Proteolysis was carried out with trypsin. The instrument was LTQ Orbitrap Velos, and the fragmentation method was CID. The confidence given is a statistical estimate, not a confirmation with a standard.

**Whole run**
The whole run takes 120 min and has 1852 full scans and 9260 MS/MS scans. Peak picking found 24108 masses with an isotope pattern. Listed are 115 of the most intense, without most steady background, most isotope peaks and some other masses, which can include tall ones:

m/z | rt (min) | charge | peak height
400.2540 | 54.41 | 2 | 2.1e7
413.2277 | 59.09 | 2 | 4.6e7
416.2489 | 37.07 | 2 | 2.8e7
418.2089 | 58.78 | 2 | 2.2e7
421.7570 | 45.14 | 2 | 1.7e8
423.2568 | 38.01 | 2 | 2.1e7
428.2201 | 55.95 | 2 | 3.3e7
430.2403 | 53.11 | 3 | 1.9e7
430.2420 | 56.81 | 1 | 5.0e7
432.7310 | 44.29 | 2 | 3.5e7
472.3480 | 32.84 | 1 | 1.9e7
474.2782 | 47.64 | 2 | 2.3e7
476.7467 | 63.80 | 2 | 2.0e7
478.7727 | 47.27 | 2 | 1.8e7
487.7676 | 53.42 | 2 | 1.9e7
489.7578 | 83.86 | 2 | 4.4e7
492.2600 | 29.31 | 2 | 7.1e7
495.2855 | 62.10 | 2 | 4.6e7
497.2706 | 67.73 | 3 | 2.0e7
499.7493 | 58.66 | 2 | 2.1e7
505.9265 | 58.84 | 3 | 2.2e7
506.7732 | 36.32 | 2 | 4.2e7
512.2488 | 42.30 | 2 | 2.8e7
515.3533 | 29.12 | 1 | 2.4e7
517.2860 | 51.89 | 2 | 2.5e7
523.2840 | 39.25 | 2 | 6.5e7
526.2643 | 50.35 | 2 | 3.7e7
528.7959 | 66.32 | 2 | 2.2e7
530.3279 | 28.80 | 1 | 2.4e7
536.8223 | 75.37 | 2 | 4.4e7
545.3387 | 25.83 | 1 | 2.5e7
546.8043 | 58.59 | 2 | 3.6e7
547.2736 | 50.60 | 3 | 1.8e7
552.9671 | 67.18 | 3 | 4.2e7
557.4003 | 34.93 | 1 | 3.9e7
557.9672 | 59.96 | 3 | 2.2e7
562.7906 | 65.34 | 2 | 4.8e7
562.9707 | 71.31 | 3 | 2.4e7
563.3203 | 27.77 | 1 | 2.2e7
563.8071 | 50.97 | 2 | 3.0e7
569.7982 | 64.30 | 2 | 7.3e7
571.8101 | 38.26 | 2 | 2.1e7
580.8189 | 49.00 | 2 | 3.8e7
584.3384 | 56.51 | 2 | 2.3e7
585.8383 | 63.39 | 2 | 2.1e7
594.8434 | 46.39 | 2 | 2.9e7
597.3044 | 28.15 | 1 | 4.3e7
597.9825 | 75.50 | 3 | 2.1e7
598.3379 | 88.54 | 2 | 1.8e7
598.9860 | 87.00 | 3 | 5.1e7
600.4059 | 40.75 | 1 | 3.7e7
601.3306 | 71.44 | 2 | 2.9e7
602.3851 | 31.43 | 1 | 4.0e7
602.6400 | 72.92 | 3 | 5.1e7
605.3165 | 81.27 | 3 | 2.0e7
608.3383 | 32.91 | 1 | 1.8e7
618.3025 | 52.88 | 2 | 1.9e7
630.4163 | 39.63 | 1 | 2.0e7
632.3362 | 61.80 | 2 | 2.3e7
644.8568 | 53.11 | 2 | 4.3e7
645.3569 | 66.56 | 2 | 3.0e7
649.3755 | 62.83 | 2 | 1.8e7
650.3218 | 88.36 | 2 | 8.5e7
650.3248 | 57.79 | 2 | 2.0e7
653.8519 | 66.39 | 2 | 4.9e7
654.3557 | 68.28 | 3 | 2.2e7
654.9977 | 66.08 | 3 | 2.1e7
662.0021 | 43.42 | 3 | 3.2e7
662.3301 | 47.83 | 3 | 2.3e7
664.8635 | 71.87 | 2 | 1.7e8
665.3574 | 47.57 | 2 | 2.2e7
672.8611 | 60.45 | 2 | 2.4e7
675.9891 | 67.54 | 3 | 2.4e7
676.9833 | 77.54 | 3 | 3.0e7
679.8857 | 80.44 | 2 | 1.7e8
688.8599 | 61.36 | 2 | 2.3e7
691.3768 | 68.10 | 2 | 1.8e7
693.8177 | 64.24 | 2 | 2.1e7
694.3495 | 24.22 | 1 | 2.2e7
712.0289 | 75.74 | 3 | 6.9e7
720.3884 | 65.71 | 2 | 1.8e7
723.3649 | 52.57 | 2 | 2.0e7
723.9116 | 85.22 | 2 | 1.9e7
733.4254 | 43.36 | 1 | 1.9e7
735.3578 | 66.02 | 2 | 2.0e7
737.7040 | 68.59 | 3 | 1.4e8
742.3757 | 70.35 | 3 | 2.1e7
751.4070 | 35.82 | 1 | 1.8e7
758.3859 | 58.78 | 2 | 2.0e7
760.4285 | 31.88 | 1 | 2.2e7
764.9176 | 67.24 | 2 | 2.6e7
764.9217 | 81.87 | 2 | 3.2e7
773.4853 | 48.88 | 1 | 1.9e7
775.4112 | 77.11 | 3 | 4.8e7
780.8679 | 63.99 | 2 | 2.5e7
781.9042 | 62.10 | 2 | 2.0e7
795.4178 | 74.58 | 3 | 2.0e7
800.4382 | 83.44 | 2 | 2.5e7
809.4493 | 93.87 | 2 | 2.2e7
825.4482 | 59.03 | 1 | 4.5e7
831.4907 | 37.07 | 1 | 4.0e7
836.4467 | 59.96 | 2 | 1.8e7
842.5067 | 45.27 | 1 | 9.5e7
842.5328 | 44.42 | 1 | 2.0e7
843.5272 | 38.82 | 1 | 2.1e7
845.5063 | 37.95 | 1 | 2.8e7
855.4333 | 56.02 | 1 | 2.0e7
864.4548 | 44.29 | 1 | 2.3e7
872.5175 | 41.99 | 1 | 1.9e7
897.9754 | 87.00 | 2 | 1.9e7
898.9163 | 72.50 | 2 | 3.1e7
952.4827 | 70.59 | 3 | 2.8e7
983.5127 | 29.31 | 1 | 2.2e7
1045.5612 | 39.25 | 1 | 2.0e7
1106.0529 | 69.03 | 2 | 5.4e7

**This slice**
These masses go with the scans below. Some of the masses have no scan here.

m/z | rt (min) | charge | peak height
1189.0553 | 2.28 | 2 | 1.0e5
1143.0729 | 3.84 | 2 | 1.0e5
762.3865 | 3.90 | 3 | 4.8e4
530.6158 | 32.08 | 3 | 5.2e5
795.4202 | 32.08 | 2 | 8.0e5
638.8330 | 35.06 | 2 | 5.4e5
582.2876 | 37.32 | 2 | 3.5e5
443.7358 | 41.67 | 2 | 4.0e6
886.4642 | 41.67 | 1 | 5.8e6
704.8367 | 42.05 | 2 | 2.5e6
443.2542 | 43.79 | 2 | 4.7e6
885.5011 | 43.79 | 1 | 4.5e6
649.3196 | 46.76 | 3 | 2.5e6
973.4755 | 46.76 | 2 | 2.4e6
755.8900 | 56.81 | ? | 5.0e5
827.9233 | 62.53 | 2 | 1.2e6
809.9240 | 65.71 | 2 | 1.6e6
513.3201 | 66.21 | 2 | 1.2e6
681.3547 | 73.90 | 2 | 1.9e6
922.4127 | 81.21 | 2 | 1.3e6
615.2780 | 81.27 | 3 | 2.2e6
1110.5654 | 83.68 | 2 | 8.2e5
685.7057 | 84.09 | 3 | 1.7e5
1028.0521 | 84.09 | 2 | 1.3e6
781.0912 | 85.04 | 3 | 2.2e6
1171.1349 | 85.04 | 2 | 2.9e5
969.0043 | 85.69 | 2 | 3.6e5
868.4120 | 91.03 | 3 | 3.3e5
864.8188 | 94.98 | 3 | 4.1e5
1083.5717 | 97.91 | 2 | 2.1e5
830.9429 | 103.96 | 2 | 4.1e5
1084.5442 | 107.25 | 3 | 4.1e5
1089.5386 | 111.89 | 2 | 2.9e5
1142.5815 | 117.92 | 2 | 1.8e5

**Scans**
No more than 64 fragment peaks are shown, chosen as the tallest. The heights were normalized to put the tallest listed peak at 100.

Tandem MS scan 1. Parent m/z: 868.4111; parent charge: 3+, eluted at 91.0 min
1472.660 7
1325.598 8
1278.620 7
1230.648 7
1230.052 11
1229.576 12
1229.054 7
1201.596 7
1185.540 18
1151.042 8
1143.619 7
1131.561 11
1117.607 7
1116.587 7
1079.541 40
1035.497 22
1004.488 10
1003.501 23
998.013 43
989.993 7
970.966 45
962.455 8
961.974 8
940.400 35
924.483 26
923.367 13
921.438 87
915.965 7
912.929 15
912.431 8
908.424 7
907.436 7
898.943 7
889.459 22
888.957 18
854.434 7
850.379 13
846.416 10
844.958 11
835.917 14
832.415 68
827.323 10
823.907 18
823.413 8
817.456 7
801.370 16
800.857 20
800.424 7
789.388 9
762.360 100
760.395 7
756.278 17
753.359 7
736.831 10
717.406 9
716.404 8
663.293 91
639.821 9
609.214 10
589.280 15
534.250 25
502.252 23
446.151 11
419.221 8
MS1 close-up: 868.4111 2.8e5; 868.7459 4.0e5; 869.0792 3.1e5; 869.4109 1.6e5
Best hit: DSNEYFAIKEQFQQLVEDNASK
Est. probability: 99%
Peak identities: 419.221 is y4+; 534.250 is y5+; 663.293 is y6+; 762.360 is y7+; 1003.501 is y9+; 502.252 is y9++; 1131.561 is y10+; 1278.620 is y11+; 639.821 is y11++; 832.415 is y14++; 888.957 is y15++; 924.483 is y16++; 998.013 is y17++; 1079.541 is y18++; 446.151 is b4+; 609.214 is b5+; 756.278 is b6+; 827.323 is b7+; 940.400 is b8+; 1325.598 is b11+; 1472.660 is b12+; 736.831 is b12++; 800.857 is b13++; 921.438 is b15++; 970.966 is b16++; 1035.497 is b17++; 1185.540 is b20++; 1229.054 is b21++; 823.413 is y14-H2O++; 823.907 is y14-NH3++; 915.965 is y16-NH3++; 923.367 is b8-NH3+; 912.431 is b15-H2O++; 912.929 is b15-NH3++; 961.974 is b16-H2O++; 962.455 is b16-NH3++; 889.459 is y15++ iso1

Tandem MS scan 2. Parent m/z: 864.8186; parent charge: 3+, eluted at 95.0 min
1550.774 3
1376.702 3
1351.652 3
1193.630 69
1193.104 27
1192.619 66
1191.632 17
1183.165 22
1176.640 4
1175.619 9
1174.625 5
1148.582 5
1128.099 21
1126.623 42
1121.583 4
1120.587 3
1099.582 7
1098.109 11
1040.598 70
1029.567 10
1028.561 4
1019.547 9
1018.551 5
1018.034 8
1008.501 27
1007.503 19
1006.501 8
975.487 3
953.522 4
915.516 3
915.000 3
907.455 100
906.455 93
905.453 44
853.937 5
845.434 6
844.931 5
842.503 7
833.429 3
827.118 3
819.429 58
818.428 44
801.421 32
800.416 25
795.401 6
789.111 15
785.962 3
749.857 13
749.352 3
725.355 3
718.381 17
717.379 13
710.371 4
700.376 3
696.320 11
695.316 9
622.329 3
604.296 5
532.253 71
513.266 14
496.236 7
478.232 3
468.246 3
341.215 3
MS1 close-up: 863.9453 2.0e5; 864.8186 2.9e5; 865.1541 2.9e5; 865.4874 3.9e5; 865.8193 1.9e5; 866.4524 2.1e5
Best hit: LNLGDPDAIISTDLIN[+0.9840]AKPVSAIIK
Est. probability: 50%
Peak identities: 785.962 is y15++; 842.503 is y16++; 1040.598 is y20++; 1098.109 is y21++; 1126.623 is y22++; 1183.165 is y23++; 789.111 is y23+++; 341.215 is b3+; 513.266 is b5+; 725.355 is b7+; 496.236 is b5-NH3+; 1192.619 is b12-H2O+; 1193.630 is b12-H2O+ iso1

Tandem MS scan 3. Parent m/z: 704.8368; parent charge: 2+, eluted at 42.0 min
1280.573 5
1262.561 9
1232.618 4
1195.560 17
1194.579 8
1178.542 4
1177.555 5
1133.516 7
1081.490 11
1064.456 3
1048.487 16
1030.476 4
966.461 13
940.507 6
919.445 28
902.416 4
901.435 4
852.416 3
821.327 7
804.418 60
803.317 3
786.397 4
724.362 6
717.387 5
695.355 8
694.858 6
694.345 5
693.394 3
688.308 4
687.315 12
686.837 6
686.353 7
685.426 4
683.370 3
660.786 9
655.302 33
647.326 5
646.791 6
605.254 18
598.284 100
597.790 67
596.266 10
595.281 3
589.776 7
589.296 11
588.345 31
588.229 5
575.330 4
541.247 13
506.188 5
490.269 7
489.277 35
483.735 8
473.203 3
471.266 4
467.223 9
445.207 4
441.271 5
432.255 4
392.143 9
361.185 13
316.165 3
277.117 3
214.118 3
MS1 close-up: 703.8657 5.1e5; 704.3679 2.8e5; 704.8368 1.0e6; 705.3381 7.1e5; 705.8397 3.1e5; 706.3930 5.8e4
Best hit: VNFEDSEVGREK
Est. probability: 99%
Peak identities: 432.255 is y3+; 489.277 is y4+; 588.345 is y5+; 717.387 is y6+; 804.418 is y7+; 919.445 is y8+; 1048.487 is y9+; 1195.560 is y10+; 598.284 is y10++; 655.302 is y11++; 214.118 is b2+; 361.185 is b3+; 605.254 is b5+; 821.327 is b7+; 1133.516 is b10+; 1262.561 is b11+; 471.266 is y4-H2O+; 901.435 is y8-H2O+; 902.416 is y8-NH3+; 1030.476 is y9-H2O+; 1177.555 is y10-H2O+; 646.791 is y11-NH3++; 473.203 is b4-NH3+; 588.229 is b5-NH3+; 803.317 is b7-H2O+; 277.117 is FE internal; 392.143 is FED internal; 506.188 is NFED internal

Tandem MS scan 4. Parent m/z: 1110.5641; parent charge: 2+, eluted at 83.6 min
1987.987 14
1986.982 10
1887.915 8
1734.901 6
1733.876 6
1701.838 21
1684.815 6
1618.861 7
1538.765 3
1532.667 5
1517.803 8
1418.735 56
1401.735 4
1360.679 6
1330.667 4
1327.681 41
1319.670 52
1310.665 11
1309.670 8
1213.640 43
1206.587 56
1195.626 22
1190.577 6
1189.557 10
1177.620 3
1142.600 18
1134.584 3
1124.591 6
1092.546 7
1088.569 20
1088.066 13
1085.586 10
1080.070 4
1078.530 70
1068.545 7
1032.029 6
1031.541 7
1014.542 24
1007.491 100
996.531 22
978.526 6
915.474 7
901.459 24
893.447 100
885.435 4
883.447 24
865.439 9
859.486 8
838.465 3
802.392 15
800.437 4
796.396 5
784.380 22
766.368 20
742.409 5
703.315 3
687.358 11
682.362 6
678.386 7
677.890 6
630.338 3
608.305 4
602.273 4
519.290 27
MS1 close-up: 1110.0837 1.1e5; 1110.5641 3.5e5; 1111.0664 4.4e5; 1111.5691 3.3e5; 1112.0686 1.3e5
Best hit: SASAGLDTVVLQANPNYWVSK
Est. probability: 99%
Peak identities: 519.290 is y4+; 796.396 is y6+; 893.447 is y7+; 1007.491 is y8+; 1078.530 is y9+; 1206.587 is y10+; 1319.670 is y11+; 1418.735 is y12+; 1517.803 is y13+; 1618.861 is y14+; 1733.876 is y15+; 602.273 is b7+; 802.392 is b9+; 901.459 is b10+; 1014.542 is b11+; 1142.600 is b12+; 1213.640 is b13+; 1327.681 is b14+; 1538.765 is b16+; 1701.838 is b17+; 1887.915 is b18+; 1986.982 is b19+; 1189.557 is y10-NH3+; 915.474 is y16-NH3++; 784.380 is b9-H2O+; 883.447 is b10-H2O+; 996.531 is b11-H2O+; 1124.591 is b12-H2O+; 1195.626 is b13-H2O+; 1309.670 is b14-H2O+; 1310.665 is b14-NH3+; 1684.815 is b17-NH3+; 1987.987 is b19+ iso1

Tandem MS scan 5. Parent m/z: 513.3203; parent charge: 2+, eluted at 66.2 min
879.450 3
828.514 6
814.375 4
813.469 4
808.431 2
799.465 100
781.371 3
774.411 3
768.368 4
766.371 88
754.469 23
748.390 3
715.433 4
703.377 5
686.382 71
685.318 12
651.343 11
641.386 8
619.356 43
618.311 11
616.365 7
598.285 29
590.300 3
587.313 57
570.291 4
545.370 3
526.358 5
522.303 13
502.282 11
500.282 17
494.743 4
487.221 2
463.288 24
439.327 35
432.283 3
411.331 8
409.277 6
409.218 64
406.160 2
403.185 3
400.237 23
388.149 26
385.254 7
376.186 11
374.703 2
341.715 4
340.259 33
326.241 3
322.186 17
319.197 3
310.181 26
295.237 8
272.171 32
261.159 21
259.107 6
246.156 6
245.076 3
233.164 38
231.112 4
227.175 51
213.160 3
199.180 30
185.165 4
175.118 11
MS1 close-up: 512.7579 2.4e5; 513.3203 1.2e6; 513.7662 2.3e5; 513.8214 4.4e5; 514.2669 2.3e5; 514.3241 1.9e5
Best hit: ILIVSN[+0.9840]IPR
Est. probability: 99%
Peak identities: 175.118 is y1+; 272.171 is y2+; 385.254 is y3+; 500.282 is y4+; 587.313 is y5+; 686.382 is y6+; 799.465 is y7+; 400.237 is y7++; 227.175 is b2+; 340.259 is b3+; 439.327 is b4+; 526.358 is b5+; 641.386 is b6+; 754.469 is b7+; 570.291 is y5-NH3+; 199.180 is a2+; 411.331 is a4+; 185.165 is IV-CO internal; 213.160 is IV internal; 326.241 is LIV internal

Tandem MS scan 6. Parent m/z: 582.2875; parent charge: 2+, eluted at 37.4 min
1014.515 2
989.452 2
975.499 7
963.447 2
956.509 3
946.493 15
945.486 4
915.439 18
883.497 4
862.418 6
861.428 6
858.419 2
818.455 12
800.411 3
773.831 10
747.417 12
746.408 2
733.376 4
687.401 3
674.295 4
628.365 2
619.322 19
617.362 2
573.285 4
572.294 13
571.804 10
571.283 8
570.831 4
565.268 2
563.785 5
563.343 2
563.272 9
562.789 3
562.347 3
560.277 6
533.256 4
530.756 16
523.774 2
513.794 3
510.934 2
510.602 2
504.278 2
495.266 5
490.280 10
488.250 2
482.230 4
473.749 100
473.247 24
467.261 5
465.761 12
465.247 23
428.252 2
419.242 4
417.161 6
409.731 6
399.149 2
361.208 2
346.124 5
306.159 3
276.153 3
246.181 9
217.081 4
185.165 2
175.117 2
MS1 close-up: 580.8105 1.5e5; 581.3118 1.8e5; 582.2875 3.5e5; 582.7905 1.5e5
Best hit: TDEAKEALMR
Est. probability: 99%
Peak identities: 175.117 is y1+; 306.159 is y2+; 419.242 is y3+; 490.280 is y4+; 619.322 is y5+; 747.417 is y6+; 818.455 is y7+; 409.731 is y7++; 217.081 is b2+; 346.124 is b3+; 417.161 is b4+; 674.295 is b6+; 858.419 is b8+; 989.452 is b9+; 465.247 is y8-H2O++; 399.149 is b4-H2O+; 573.285 is precursor-H2O++

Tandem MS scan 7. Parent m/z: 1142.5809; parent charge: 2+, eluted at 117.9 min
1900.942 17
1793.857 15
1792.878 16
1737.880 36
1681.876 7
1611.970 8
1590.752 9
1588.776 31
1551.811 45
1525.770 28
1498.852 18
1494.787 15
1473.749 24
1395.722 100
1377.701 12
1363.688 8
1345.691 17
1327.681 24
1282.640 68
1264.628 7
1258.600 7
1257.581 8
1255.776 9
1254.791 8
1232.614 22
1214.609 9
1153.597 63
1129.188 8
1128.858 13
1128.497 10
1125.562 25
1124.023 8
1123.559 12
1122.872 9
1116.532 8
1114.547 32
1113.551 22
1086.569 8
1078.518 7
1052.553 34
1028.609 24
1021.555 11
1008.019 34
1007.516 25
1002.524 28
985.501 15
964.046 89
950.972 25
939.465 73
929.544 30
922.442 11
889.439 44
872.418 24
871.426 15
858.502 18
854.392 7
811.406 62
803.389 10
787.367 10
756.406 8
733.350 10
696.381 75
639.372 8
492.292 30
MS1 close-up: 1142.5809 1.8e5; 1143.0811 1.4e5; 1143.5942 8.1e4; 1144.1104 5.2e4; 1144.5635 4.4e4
Best hit: NGVIYGEGVLETLQDGFGFLR
Est. probability: 98%
Peak identities: 492.292 is y4+; 696.381 is y6+; 811.406 is y7+; 939.465 is y8+; 1052.553 is y9+; 1153.597 is y10+; 1282.640 is y11+; 1395.722 is y12+; 1494.787 is y13+; 1551.811 is y14+; 1737.880 is y16+; 1900.942 is y17+; 950.972 is y17++; 1007.516 is y18++; 733.350 is b7+; 889.439 is b9+; 1002.524 is b10+; 1232.614 is b12+; 1345.691 is b13+; 1473.749 is b14+; 1588.776 is b15+; 1792.878 is b17+; 922.442 is y8-NH3+; 1264.628 is y11-H2O+; 1377.701 is y12-H2O+; 871.426 is b9-H2O+; 872.418 is b9-NH3+; 985.501 is b10-NH3+; 1113.551 is b11-H2O+; 1114.547 is b11-NH3+; 1214.609 is b12-H2O+; 1327.681 is b13-H2O+; 1008.019 is y18++ iso1

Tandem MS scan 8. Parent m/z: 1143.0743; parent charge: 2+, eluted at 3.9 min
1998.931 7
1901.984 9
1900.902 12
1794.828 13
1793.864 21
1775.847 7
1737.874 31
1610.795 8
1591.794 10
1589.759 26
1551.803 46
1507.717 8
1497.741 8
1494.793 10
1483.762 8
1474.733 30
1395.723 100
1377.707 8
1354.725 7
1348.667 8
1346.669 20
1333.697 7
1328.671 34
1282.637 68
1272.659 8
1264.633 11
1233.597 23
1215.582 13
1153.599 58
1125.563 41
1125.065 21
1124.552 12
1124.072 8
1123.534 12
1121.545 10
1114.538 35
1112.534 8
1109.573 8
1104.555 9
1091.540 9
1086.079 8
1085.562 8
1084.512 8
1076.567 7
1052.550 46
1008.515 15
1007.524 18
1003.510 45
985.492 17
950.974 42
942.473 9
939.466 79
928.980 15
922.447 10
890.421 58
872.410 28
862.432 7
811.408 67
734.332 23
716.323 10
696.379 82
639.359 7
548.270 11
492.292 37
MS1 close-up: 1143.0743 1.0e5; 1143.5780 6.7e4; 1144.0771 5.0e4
Against scan 7, this peptide measures about 0.99 Da heavier. Shared peaks include that scan's y10+, y11+, y12+, y13+, y14+, y16+, y17++ and y18++. Moved by the same mass: scan 7's b7+ to 734.332, b9+ to 890.421, b10+ to 1003.510, b12+ to 1233.597, b13+ to 1346.669.
Best hit: N[+0.9840]GVIYGEGVLETLQDGFGFLR
Est. probability: 99%
Peak identities: 492.292 is y4+; 639.359 is y5+; 696.379 is y6+; 811.408 is y7+; 939.466 is y8+; 1052.550 is y9+; 1153.599 is y10+; 1282.637 is y11+; 1395.723 is y12+; 1494.793 is y13+; 1551.803 is y14+; 1737.874 is y16+; 950.974 is y17++; 1007.524 is y18++; 1085.562 is y20++; 548.270 is b5+; 734.332 is b7+; 890.421 is b9+; 1003.510 is b10+; 1233.597 is b12+; 1346.669 is b13+; 1474.733 is b14+; 1589.759 is b15+; 1793.864 is b17+; 922.447 is y8-NH3+; 1264.633 is y11-H2O+; 1377.707 is y12-H2O+; 1076.567 is y20-H2O++; 716.323 is b7-H2O+; 872.410 is b9-H2O+; 985.492 is b10-H2O+; 1114.538 is b11-H2O+; 1215.582 is b12-H2O+; 1328.671 is b13-H2O+; 1775.847 is b17-H2O+; 862.432 is a9+

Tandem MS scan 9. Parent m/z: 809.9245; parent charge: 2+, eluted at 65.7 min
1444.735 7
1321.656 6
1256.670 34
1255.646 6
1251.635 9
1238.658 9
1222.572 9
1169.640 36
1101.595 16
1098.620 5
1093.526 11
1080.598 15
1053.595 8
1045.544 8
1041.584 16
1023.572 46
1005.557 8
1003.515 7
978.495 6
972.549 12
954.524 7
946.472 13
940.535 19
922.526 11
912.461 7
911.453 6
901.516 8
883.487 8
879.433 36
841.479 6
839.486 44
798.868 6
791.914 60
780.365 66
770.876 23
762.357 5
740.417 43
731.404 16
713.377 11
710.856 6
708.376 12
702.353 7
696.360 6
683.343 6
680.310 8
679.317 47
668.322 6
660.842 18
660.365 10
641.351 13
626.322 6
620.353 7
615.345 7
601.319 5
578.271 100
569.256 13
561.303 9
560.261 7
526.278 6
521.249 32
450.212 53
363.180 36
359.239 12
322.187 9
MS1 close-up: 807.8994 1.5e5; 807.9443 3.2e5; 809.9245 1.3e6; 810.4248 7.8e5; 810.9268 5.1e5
Best hit: VVVVEDVVTTGASGMR
Est. probability: 99%
Peak identities: 363.180 is y3+; 450.212 is y4+; 521.249 is y5+; 578.271 is y6+; 679.317 is y7+; 780.365 is y8+; 879.433 is y9+; 978.495 is y10+; 1093.526 is y11+; 1222.572 is y12+; 710.856 is y14++; 641.351 is b6+; 740.417 is b7+; 839.486 is b8+; 940.535 is b9+; 1041.584 is b10+; 1169.640 is b12+; 1256.670 is b13+; 1444.735 is b15+; 560.261 is y6-H2O+; 762.357 is y8-H2O+; 922.526 is b9-H2O+; 1023.572 is b10-H2O+; 1080.598 is b11-H2O+; 1238.658 is b13-H2O+

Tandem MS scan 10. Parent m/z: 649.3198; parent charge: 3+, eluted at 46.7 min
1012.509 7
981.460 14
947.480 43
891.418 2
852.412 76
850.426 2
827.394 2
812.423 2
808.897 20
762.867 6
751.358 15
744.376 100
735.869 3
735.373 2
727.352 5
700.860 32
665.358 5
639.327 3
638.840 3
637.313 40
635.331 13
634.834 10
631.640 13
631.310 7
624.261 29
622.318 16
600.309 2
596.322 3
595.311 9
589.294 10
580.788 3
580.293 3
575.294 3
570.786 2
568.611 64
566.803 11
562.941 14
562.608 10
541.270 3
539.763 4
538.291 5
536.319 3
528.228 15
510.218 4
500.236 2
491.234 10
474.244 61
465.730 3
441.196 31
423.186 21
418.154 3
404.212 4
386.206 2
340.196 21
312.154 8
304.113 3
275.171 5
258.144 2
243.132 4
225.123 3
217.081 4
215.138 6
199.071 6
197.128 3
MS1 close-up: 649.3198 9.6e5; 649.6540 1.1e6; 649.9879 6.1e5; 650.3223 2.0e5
Best hit: EISESNPGGKPVEFAEQK
Est. probability: 99%
Peak identities: 275.171 is y2+; 404.212 is y3+; 622.318 is y5+; 751.358 is y6+; 850.426 is y7+; 947.480 is y8+; 474.244 is y8++; 538.291 is y9++; 566.803 is y10++; 595.311 is y11++; 700.860 is y13++; 744.376 is y14++; 808.897 is y15++; 852.412 is y16++; 568.611 is y16+++; 243.132 is b2+; 500.236 is b10++; 258.144 is y2-NH3+; 386.206 is y3-H2O+; 465.730 is y8-NH3++; 634.834 is y12-H2O++; 635.331 is y12-NH3++; 735.373 is y14-H2O++; 735.869 is y14-NH3++; 225.123 is b2-H2O+; 312.154 is b3-H2O+; 441.196 is b4-H2O+; 528.228 is b5-H2O+; 981.460 is b10-H2O+; 491.234 is b10-H2O++; 539.763 is b11-H2O++; 589.294 is b12-H2O++; 727.352 is b14-H2O++; 762.867 is b15-H2O++; 827.394 is b16-H2O++; 891.418 is b17-H2O++; 215.138 is a2+; 197.128 is PV internal; 199.071 is SE-H2O internal; 217.081 is SE internal; 304.113 is SES internal; 340.196 is PGGK internal; 418.154 is SESN internal; 536.319 is PGGKPV internal

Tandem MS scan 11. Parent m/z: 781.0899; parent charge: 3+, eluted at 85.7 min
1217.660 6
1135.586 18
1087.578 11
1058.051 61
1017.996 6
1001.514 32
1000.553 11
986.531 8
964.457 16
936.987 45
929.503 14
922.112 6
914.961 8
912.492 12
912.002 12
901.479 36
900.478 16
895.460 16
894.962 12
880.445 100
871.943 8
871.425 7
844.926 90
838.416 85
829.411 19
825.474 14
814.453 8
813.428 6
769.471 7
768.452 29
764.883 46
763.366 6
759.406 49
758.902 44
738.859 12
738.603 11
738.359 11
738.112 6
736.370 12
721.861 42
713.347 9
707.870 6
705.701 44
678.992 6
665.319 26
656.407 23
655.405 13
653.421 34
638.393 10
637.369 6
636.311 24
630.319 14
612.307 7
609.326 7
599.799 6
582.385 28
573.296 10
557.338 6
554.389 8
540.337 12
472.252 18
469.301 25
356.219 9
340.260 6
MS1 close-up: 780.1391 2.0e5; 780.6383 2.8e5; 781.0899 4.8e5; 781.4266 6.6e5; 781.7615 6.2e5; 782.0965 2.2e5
Best hit: IILELAN[+0.9840]GPTTPEADEILFKR
Est. probability: 90%
Peak identities: 1217.660 is y10+; 609.326 is y10++; 758.902 is y13++; 844.926 is y15++; 880.445 is y16++; 936.987 is y17++; 1001.514 is y18++; 1058.051 is y19++; 705.701 is y19+++; 340.260 is b3+; 469.301 is b4+; 582.385 is b5+; 653.421 is b6+; 768.452 is b7+; 825.474 is b8+; 554.389 is a5+; 356.219 is ILE internal; 759.406 is y13++ iso1

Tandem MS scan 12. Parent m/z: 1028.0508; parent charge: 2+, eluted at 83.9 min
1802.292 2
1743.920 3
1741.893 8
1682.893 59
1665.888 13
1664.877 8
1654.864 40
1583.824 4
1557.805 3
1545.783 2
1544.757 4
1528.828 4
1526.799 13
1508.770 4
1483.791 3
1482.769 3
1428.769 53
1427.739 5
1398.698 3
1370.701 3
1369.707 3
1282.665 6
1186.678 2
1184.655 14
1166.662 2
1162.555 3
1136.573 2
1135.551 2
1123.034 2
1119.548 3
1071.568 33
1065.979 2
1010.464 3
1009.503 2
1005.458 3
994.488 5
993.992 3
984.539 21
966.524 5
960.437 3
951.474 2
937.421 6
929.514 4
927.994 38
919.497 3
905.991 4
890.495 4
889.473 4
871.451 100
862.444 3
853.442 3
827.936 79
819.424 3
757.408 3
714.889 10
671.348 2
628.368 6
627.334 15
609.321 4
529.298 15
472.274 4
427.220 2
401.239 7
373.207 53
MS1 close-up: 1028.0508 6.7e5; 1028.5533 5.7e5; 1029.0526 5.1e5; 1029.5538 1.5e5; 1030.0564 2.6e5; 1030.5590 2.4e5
Best hit: TVISPEPFLSINEVGVPEK
Est. probability: 99%
Peak identities: 373.207 is y3+; 472.274 is y4+; 529.298 is y5+; 628.368 is y6+; 757.408 is y7+; 1428.769 is y13+; 714.889 is y13++; 1557.805 is y14+; 1654.864 is y15+; 827.936 is y15++; 1741.893 is y16+; 927.994 is y17++; 401.239 is b4+; 627.334 is b6+; 871.451 is b8+; 984.539 is b9+; 1071.568 is b10+; 1184.655 is b11+; 1427.739 is b13+; 1526.799 is b14+; 1583.824 is b15+; 1682.893 is b16+; 819.424 is y15-NH3++; 862.444 is y16-H2O++; 609.321 is b6-H2O+; 853.442 is b8-H2O+; 966.524 is b9-H2O+; 1664.877 is b16-H2O+; 427.220 is ISPE internal; 1665.888 is b16-H2O+ iso1

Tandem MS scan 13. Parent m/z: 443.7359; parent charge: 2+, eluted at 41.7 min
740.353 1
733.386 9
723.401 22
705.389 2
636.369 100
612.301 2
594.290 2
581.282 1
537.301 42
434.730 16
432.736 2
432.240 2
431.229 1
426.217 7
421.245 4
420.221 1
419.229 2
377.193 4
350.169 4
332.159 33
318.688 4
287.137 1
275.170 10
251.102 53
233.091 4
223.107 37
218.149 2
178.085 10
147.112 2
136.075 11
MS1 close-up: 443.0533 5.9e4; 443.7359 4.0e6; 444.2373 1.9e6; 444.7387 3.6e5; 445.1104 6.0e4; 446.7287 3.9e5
Best hit: YSVVYGAK
Est. probability: 99%
Peak identities: 147.112 is y1+; 218.149 is y2+; 275.170 is y3+; 537.301 is y5+; 636.369 is y6+; 318.688 is y6++; 723.401 is y7+; 251.102 is b2+; 350.169 is b3+; 612.301 is b5+; 740.353 is b7+; 420.221 is y4-H2O+; 705.389 is y7-H2O+; 233.091 is b2-H2O+; 332.159 is b3-H2O+; 431.229 is b4-H2O+; 594.290 is b5-H2O+; 223.107 is a2+; 434.730 is precursor-H2O++; 419.229 is VVYG internal; 136.075 is imm Y

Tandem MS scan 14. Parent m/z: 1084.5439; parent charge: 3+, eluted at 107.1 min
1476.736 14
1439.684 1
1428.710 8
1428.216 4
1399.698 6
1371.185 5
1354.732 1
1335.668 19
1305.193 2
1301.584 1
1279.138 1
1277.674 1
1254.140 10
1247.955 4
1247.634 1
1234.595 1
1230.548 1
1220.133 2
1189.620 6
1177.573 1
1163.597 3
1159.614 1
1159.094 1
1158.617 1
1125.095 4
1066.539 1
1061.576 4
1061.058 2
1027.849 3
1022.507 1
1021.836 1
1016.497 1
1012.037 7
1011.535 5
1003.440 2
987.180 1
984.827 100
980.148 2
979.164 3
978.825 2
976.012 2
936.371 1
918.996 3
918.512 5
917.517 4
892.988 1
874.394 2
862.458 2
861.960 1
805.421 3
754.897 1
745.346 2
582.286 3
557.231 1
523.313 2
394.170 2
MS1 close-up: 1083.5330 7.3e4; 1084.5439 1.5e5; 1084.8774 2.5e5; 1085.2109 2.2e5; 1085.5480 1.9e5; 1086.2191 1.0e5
Best hit: LGEPGGAYEEQVADLITSGGFDKPVAAFISGR
Est. probability: 99%
Peak identities: 917.517 is y9+; 523.313 is y10++; 754.897 is y15++; 805.421 is y16++; 861.960 is y17++; 918.512 is y18++; 976.012 is y19++; 1011.535 is y20++; 1061.058 is y21++; 1125.095 is y22++; 1189.620 is y23++; 1254.140 is y24++; 1335.668 is y25++; 1371.185 is y26++; 1399.698 is y27++; 1428.216 is y28++; 1476.736 is y29++; 984.827 is y29+++; 582.286 is b7+; 745.346 is b8+; 874.394 is b9+; 1003.440 is b10+; 1230.548 is b12+; 1301.584 is b13+; 862.458 is y17++ iso1; 1012.037 is y20++ iso1; 1428.710 is y28++ iso1

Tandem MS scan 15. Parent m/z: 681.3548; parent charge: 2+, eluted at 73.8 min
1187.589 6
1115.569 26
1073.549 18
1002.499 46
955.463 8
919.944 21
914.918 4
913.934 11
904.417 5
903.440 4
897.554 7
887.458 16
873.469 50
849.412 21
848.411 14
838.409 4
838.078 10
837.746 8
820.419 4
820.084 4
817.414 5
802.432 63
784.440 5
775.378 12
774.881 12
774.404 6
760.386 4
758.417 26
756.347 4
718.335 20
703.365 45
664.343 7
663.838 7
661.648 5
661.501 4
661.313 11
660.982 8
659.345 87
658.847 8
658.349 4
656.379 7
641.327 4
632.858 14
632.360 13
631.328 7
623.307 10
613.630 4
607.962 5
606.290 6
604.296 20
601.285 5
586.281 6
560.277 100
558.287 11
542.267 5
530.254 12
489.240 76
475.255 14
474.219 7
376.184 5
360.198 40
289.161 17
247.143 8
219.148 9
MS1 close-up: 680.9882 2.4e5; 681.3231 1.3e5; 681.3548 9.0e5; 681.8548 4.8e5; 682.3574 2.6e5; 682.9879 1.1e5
Best hit: VFLDEVVAEANR
Est. probability: 99%
Peak identities: 289.161 is y2+; 360.198 is y3+; 489.240 is y4+; 560.277 is y5+; 659.345 is y6+; 758.417 is y7+; 887.458 is y8+; 1115.569 is y10+; 558.287 is y10++; 247.143 is b2+; 475.255 is b4+; 604.296 is b5+; 703.365 is b6+; 802.432 is b7+; 873.469 is b8+; 1073.549 is b10+; 1187.589 is b11+; 542.267 is y5-H2O+; 623.307 is y11-NH3++; 586.281 is b5-H2O+; 219.148 is a2+; 376.184 is FLD internal

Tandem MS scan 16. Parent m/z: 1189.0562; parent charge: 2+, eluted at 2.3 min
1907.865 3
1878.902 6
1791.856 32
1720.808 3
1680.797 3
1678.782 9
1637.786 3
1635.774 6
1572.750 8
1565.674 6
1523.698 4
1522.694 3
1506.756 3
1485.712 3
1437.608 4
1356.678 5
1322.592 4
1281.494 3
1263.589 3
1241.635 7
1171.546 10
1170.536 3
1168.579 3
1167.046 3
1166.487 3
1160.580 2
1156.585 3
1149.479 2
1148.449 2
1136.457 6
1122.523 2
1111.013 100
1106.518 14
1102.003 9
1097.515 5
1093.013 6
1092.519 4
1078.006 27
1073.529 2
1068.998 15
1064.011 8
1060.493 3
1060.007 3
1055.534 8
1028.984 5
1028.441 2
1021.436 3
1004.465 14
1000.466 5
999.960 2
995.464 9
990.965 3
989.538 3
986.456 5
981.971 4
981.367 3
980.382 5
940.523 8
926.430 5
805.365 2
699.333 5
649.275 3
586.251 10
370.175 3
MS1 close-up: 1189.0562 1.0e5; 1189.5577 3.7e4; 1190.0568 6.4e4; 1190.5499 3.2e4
Best hit: GVPSESTFSQ[+0.9840]DSVDKLLSEFGF
Est. probability: 99%
Peak identities: 370.175 is y3+; 586.251 is y5+; 699.333 is y6+; 940.523 is y8+; 1055.534 is y9+; 1241.635 is y11+; 1356.678 is y12+; 1485.712 is y13+; 1572.750 is y14+; 1907.865 is y17+; 1111.013 is y20++; 805.365 is b8+; 1021.436 is b10+; 1136.457 is b11+; 1322.592 is b13+; 1437.608 is b14+; 1565.674 is b15+; 1678.782 is b16+; 1791.856 is b17+; 1878.902 is b18+; 1004.465 is b19++; 1078.006 is b20++; 1106.518 is b21++; 1102.003 is y20-H2O++; 995.464 is b19-H2O++; 1068.998 is b20-H2O++; 1097.515 is b21-H2O++

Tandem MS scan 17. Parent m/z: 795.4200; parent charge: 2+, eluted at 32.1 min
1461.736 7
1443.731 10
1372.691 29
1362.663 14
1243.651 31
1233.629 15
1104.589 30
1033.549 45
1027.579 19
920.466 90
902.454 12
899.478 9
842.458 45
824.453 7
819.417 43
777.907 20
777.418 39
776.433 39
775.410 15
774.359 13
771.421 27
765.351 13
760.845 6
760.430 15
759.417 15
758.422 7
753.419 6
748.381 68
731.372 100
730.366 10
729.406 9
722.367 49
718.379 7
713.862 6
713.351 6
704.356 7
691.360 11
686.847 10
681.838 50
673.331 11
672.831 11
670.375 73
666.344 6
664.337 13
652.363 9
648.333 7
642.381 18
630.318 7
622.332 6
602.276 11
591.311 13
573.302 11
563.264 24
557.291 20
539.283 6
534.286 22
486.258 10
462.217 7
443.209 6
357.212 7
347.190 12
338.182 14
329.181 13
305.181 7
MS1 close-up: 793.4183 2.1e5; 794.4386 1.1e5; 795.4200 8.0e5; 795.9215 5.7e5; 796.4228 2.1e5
Best hit: KVEEAITAGKTDEAK
Est. probability: 99%
Peak identities: 347.190 is y3+; 462.217 is y4+; 563.264 is y5+; 691.360 is y6+; 748.381 is y7+; 819.417 is y8+; 920.466 is y9+; 1033.549 is y10+; 1104.589 is y11+; 1233.629 is y12+; 1362.663 is y13+; 681.838 is y13++; 1461.736 is y14+; 731.372 is y14++; 357.212 is b3+; 486.258 is b4+; 557.291 is b5+; 670.375 is b6+; 771.421 is b7+; 842.458 is b8+; 899.478 is b9+; 1027.579 is b10+; 1243.651 is b12+; 622.332 is b12++; 1372.691 is b13+; 686.847 is b13++; 1443.731 is b14+; 722.367 is b14++; 329.181 is y3-H2O+; 730.366 is y7-H2O+; 902.454 is y9-H2O+; 672.831 is y13-H2O++; 673.331 is y13-NH3++; 539.283 is b5-H2O+; 652.363 is b6-H2O+; 753.419 is b7-H2O+; 824.453 is b8-H2O+; 642.381 is a6+; 443.209 is EEAI internal

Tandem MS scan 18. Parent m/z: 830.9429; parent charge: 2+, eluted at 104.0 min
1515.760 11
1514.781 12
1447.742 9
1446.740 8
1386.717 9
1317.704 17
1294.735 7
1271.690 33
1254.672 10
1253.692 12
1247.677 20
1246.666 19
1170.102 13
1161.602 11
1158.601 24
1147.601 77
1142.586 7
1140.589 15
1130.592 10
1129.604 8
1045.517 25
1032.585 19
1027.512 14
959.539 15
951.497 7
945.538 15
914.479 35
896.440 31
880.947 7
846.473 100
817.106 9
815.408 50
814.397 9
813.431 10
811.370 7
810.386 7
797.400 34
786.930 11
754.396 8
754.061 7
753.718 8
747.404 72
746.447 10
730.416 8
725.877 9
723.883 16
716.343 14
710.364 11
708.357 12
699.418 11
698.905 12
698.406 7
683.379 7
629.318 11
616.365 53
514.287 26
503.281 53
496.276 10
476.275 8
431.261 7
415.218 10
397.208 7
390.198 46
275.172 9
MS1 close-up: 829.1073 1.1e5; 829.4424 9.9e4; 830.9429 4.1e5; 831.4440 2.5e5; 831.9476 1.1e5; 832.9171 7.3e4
Best hit: TLEAVDSVVMLLDGAK
Est. probability: 99%
Peak identities: 275.172 is y3+; 390.198 is y4+; 503.281 is y5+; 616.365 is y6+; 747.404 is y7+; 846.473 is y8+; 945.538 is y9+; 1147.601 is y11+; 1246.666 is y12+; 1317.704 is y13+; 1446.740 is y14+; 723.883 is y14++; 415.218 is b4+; 514.287 is b5+; 629.318 is b6+; 716.343 is b7+; 815.408 is b8+; 914.479 is b9+; 1045.517 is b10+; 1158.601 is b11+; 1271.690 is b12+; 1386.717 is b13+; 1514.781 is b15+; 397.208 is b4-H2O+; 496.276 is b5-H2O+; 797.400 is b8-H2O+; 1027.512 is b10-H2O+; 1140.589 is b11-H2O+; 1247.677 is y12+ iso1; 1447.742 is y14+ iso1

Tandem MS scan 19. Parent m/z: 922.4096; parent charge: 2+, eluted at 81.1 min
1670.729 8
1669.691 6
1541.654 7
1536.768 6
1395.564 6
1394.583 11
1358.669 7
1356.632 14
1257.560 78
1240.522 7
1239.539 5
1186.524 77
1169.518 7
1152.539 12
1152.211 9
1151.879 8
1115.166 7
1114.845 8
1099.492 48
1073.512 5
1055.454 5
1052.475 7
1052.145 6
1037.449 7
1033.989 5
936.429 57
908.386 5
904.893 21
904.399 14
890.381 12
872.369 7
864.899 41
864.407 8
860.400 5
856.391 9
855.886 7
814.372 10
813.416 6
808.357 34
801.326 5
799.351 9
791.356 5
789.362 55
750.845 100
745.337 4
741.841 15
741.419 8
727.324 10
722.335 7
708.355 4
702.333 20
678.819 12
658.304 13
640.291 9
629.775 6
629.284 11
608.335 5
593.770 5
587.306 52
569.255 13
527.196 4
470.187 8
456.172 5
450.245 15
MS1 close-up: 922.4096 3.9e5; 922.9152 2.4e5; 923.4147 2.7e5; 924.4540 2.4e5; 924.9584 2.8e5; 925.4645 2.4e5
Best hit: DIDGSVASYFSDHFQR
Est. probability: 99%
Peak identities: 450.245 is y3+; 587.306 is y4+; 702.333 is y5+; 789.362 is y6+; 936.429 is y7+; 1099.492 is y8+; 1186.524 is y9+; 593.770 is y9++; 1257.560 is y10+; 629.284 is y10++; 1356.632 is y11+; 678.819 is y11++; 722.335 is y12++; 750.845 is y13++; 808.357 is y14++; 864.899 is y15++; 658.304 is b7+; 745.337 is b8+; 1394.583 is b13+; 1541.654 is b14+; 741.841 is y13-H2O++; 799.351 is y14-H2O++; 855.886 is y15-H2O++; 856.391 is y15-NH3++; 470.187 is b5-H2O+; 569.255 is b6-H2O+; 640.291 is b7-H2O+; 727.324 is b8-H2O+; 890.381 is b9-H2O+; 1037.449 is b10-H2O+

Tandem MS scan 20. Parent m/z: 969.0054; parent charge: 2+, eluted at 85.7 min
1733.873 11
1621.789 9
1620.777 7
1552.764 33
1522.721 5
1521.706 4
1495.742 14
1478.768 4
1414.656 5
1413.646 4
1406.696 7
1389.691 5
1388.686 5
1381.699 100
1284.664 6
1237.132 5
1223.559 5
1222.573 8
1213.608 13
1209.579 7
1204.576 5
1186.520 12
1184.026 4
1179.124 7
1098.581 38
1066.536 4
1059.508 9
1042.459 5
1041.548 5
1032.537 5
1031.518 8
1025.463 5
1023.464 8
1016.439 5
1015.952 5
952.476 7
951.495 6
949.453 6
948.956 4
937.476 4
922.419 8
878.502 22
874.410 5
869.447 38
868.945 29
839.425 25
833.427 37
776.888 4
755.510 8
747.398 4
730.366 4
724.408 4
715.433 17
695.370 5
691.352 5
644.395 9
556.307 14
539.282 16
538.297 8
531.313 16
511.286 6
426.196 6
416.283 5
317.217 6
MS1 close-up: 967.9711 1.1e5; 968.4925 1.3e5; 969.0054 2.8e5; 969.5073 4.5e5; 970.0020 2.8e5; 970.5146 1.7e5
Best hit: SLAIGNPADGYYALDVIGK
Est. probability: 99%
Peak identities: 317.217 is y3+; 416.283 is y4+; 531.313 is y5+; 644.395 is y6+; 715.433 is y7+; 878.502 is y8+; 1098.581 is y10+; 1213.608 is y11+; 1381.699 is y13+; 691.352 is y13++; 1495.742 is y14+; 1552.764 is y15+; 776.888 is y15++; 833.427 is y16++; 868.945 is y17++; 556.307 is b6+; 839.425 is b9+; 1059.508 is b11+; 1222.573 is b12+; 1406.696 is b14+; 1521.706 is b15+; 1620.777 is b16+; 1733.873 is b17+; 538.297 is b6-H2O+; 539.282 is b6-NH3+; 1388.686 is b14-H2O+; 1031.518 is a11+; 869.447 is y17++ iso1; 1389.691 is b14-H2O+ iso1; 1522.721 is b15+ iso1; 1621.789 is b16+ iso1

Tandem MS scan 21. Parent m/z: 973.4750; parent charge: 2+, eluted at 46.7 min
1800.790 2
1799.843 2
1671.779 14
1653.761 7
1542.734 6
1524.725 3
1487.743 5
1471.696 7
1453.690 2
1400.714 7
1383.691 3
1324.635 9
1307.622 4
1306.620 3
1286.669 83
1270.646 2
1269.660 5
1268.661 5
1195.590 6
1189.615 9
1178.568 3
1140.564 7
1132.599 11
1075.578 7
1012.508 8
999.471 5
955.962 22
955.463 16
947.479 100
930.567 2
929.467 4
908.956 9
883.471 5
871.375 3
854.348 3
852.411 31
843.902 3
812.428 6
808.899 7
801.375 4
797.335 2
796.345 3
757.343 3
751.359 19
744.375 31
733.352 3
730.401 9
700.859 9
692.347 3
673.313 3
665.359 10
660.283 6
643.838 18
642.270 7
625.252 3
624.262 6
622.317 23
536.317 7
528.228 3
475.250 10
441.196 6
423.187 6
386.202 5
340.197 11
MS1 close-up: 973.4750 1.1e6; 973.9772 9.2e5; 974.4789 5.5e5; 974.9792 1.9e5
The same neutral mass as scan 10, in a different charge state and at about the same time. The peaks in common include that scan's y5+, y6+, y8+, y13++, y14++, y15++ and y16++.
Best hit: EISESNPGGKPVEFAEQK
Est. probability: 99%
Peak identities: 475.250 is y4+; 622.317 is y5+; 751.359 is y6+; 947.479 is y8+; 1075.578 is y9+; 1132.599 is y10+; 1189.615 is y11+; 1286.669 is y12+; 643.838 is y12++; 1400.714 is y13+; 700.859 is y13++; 1487.743 is y14+; 744.375 is y14++; 808.899 is y15++; 852.411 is y16++; 908.956 is y17++; 660.283 is b6+; 871.375 is b9+; 999.471 is b10+; 1195.590 is b12+; 1324.635 is b13+; 1471.696 is b14+; 1542.734 is b15+; 1671.779 is b16+; 1799.843 is b17+; 386.202 is y3-H2O+; 733.352 is y6-H2O+; 929.467 is y8-H2O+; 1268.661 is y12-H2O+; 1383.691 is y13-NH3+; 692.347 is y13-NH3++; 843.902 is y16-NH3++; 441.196 is b4-H2O+; 528.228 is b5-H2O+; 642.270 is b6-H2O+; 796.345 is b8-H2O+; 797.335 is b8-NH3+; 854.348 is b9-NH3+; 1178.568 is b12-NH3+; 1306.620 is b13-H2O+; 1453.690 is b14-H2O+; 1524.725 is b15-H2O+; 1653.761 is b16-H2O+; 340.197 is PGGK internal; 536.317 is PGGKPV internal; 673.313 is PVEFAE internal; 1269.660 is y12-H2O+ iso1; 1307.622 is b13-H2O+ iso1

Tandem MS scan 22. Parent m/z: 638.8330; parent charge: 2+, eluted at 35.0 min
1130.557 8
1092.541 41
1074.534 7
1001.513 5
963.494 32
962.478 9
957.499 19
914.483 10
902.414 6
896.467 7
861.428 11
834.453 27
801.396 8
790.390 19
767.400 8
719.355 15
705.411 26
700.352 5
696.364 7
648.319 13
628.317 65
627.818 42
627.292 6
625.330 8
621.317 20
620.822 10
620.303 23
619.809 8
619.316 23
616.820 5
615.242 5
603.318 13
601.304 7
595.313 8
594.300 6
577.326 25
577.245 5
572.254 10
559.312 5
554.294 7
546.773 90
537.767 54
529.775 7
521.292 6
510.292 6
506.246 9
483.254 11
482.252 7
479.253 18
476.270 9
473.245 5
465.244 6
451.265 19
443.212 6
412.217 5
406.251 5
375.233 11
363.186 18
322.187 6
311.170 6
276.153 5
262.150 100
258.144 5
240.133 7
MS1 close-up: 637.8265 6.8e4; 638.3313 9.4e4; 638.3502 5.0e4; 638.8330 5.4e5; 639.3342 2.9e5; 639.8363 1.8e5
Best hit: AIQ[+0.9840]EEKTLSEK
Est. probability: 99%
Peak identities: 276.153 is y2+; 363.186 is y3+; 476.270 is y4+; 705.411 is y6+; 834.453 is y7+; 963.494 is y8+; 482.252 is y8++; 1092.541 is y9+; 546.773 is y9++; 603.318 is y10++; 443.212 is b4+; 572.254 is b5+; 700.352 is b6+; 801.396 is b7+; 914.483 is b8+; 1001.513 is b9+; 1130.557 is b10+; 258.144 is y2-H2O+; 559.312 is y5-H2O+; 473.245 is y8-H2O++; 1074.534 is y9-H2O+; 537.767 is y9-H2O++; 896.467 is b8-H2O+

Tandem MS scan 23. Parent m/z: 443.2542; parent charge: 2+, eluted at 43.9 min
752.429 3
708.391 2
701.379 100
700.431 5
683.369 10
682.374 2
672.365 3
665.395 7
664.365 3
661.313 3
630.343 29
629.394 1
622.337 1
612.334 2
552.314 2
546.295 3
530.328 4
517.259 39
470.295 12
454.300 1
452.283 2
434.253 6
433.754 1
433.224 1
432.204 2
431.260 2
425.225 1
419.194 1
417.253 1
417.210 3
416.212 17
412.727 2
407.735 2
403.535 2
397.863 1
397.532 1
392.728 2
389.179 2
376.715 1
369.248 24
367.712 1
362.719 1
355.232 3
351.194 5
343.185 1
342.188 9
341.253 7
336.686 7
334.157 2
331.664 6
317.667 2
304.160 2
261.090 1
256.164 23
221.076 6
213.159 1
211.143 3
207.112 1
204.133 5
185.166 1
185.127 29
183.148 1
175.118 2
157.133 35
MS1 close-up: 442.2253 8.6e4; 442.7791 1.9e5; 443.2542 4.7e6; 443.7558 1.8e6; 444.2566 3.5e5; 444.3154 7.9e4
Best hit: ALALTPDGK
Est. probability: 99%
Peak identities: 204.133 is y2+; 416.212 is y4+; 517.259 is y5+; 630.343 is y6+; 701.379 is y7+; 351.194 is y7++; 407.735 is y8++; 185.127 is b2+; 256.164 is b3+; 369.248 is b4+; 470.295 is b5+; 682.374 is b7+; 612.334 is y6-H2O+; 683.369 is y7-H2O+; 342.188 is y7-H2O++; 452.283 is b5-H2O+; 664.365 is b7-H2O+; 157.133 is a2+; 341.253 is a4+; 434.253 is precursor-H2O++

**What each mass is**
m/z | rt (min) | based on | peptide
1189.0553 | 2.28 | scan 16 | GVPSESTFSQ[+0.9840]DSVDKLLSEFGF
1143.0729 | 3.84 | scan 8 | N[+0.9840]GVIYGEGVLETLQDGFGFLR
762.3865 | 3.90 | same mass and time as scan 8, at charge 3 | N[+0.9840]GVIYGEGVLETLQDGFGFLR
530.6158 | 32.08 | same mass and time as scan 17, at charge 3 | KVEEAITAGKTDEAK
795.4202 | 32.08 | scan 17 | KVEEAITAGKTDEAK
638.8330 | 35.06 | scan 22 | AIQ[+0.9840]EEKTLSEK
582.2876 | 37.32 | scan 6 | TDEAKEALMR
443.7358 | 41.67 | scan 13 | YSVVYGAK
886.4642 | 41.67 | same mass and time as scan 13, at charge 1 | YSVVYGAK
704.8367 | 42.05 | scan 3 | VNFEDSEVGREK
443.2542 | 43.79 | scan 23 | ALALTPDGK
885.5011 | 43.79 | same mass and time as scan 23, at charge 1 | ALALTPDGK
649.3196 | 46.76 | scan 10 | EISESNPGGKPVEFAEQK
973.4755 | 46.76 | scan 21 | EISESNPGGKPVEFAEQK
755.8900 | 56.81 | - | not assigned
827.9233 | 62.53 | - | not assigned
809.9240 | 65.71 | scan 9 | VVVVEDVVTTGASGMR
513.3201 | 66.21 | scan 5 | ILIVSN[+0.9840]IPR
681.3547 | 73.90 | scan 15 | VFLDEVVAEANR
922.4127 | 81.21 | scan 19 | DIDGSVASYFSDHFQR
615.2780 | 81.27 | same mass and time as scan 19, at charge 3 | DIDGSVASYFSDHFQR
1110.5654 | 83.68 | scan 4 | SASAGLDTVVLQANPNYWVSK
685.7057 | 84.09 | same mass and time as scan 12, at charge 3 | TVISPEPFLSINEVGVPEK
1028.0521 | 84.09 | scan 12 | TVISPEPFLSINEVGVPEK
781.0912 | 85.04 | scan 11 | IILELAN[+0.9840]GPTTPEADEILFKR
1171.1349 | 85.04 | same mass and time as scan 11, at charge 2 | IILELAN[+0.9840]GPTTPEADEILFKR
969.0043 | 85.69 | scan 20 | SLAIGNPADGYYALDVIGK
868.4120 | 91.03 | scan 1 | DSNEYFAIKEQFQQLVEDNASK
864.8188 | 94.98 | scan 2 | LNLGDPDAIISTDLIN[+0.9840]AKPVSAIIK (only a guess)
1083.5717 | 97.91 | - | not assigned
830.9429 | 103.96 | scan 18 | TLEAVDSVVMLLDGAK
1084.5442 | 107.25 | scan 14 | LGEPGGAYEEQVADLITSGGFDKPVAAFISGR
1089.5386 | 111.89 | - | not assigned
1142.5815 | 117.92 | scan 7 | NGVIYGEGVLETLQDGFGFLR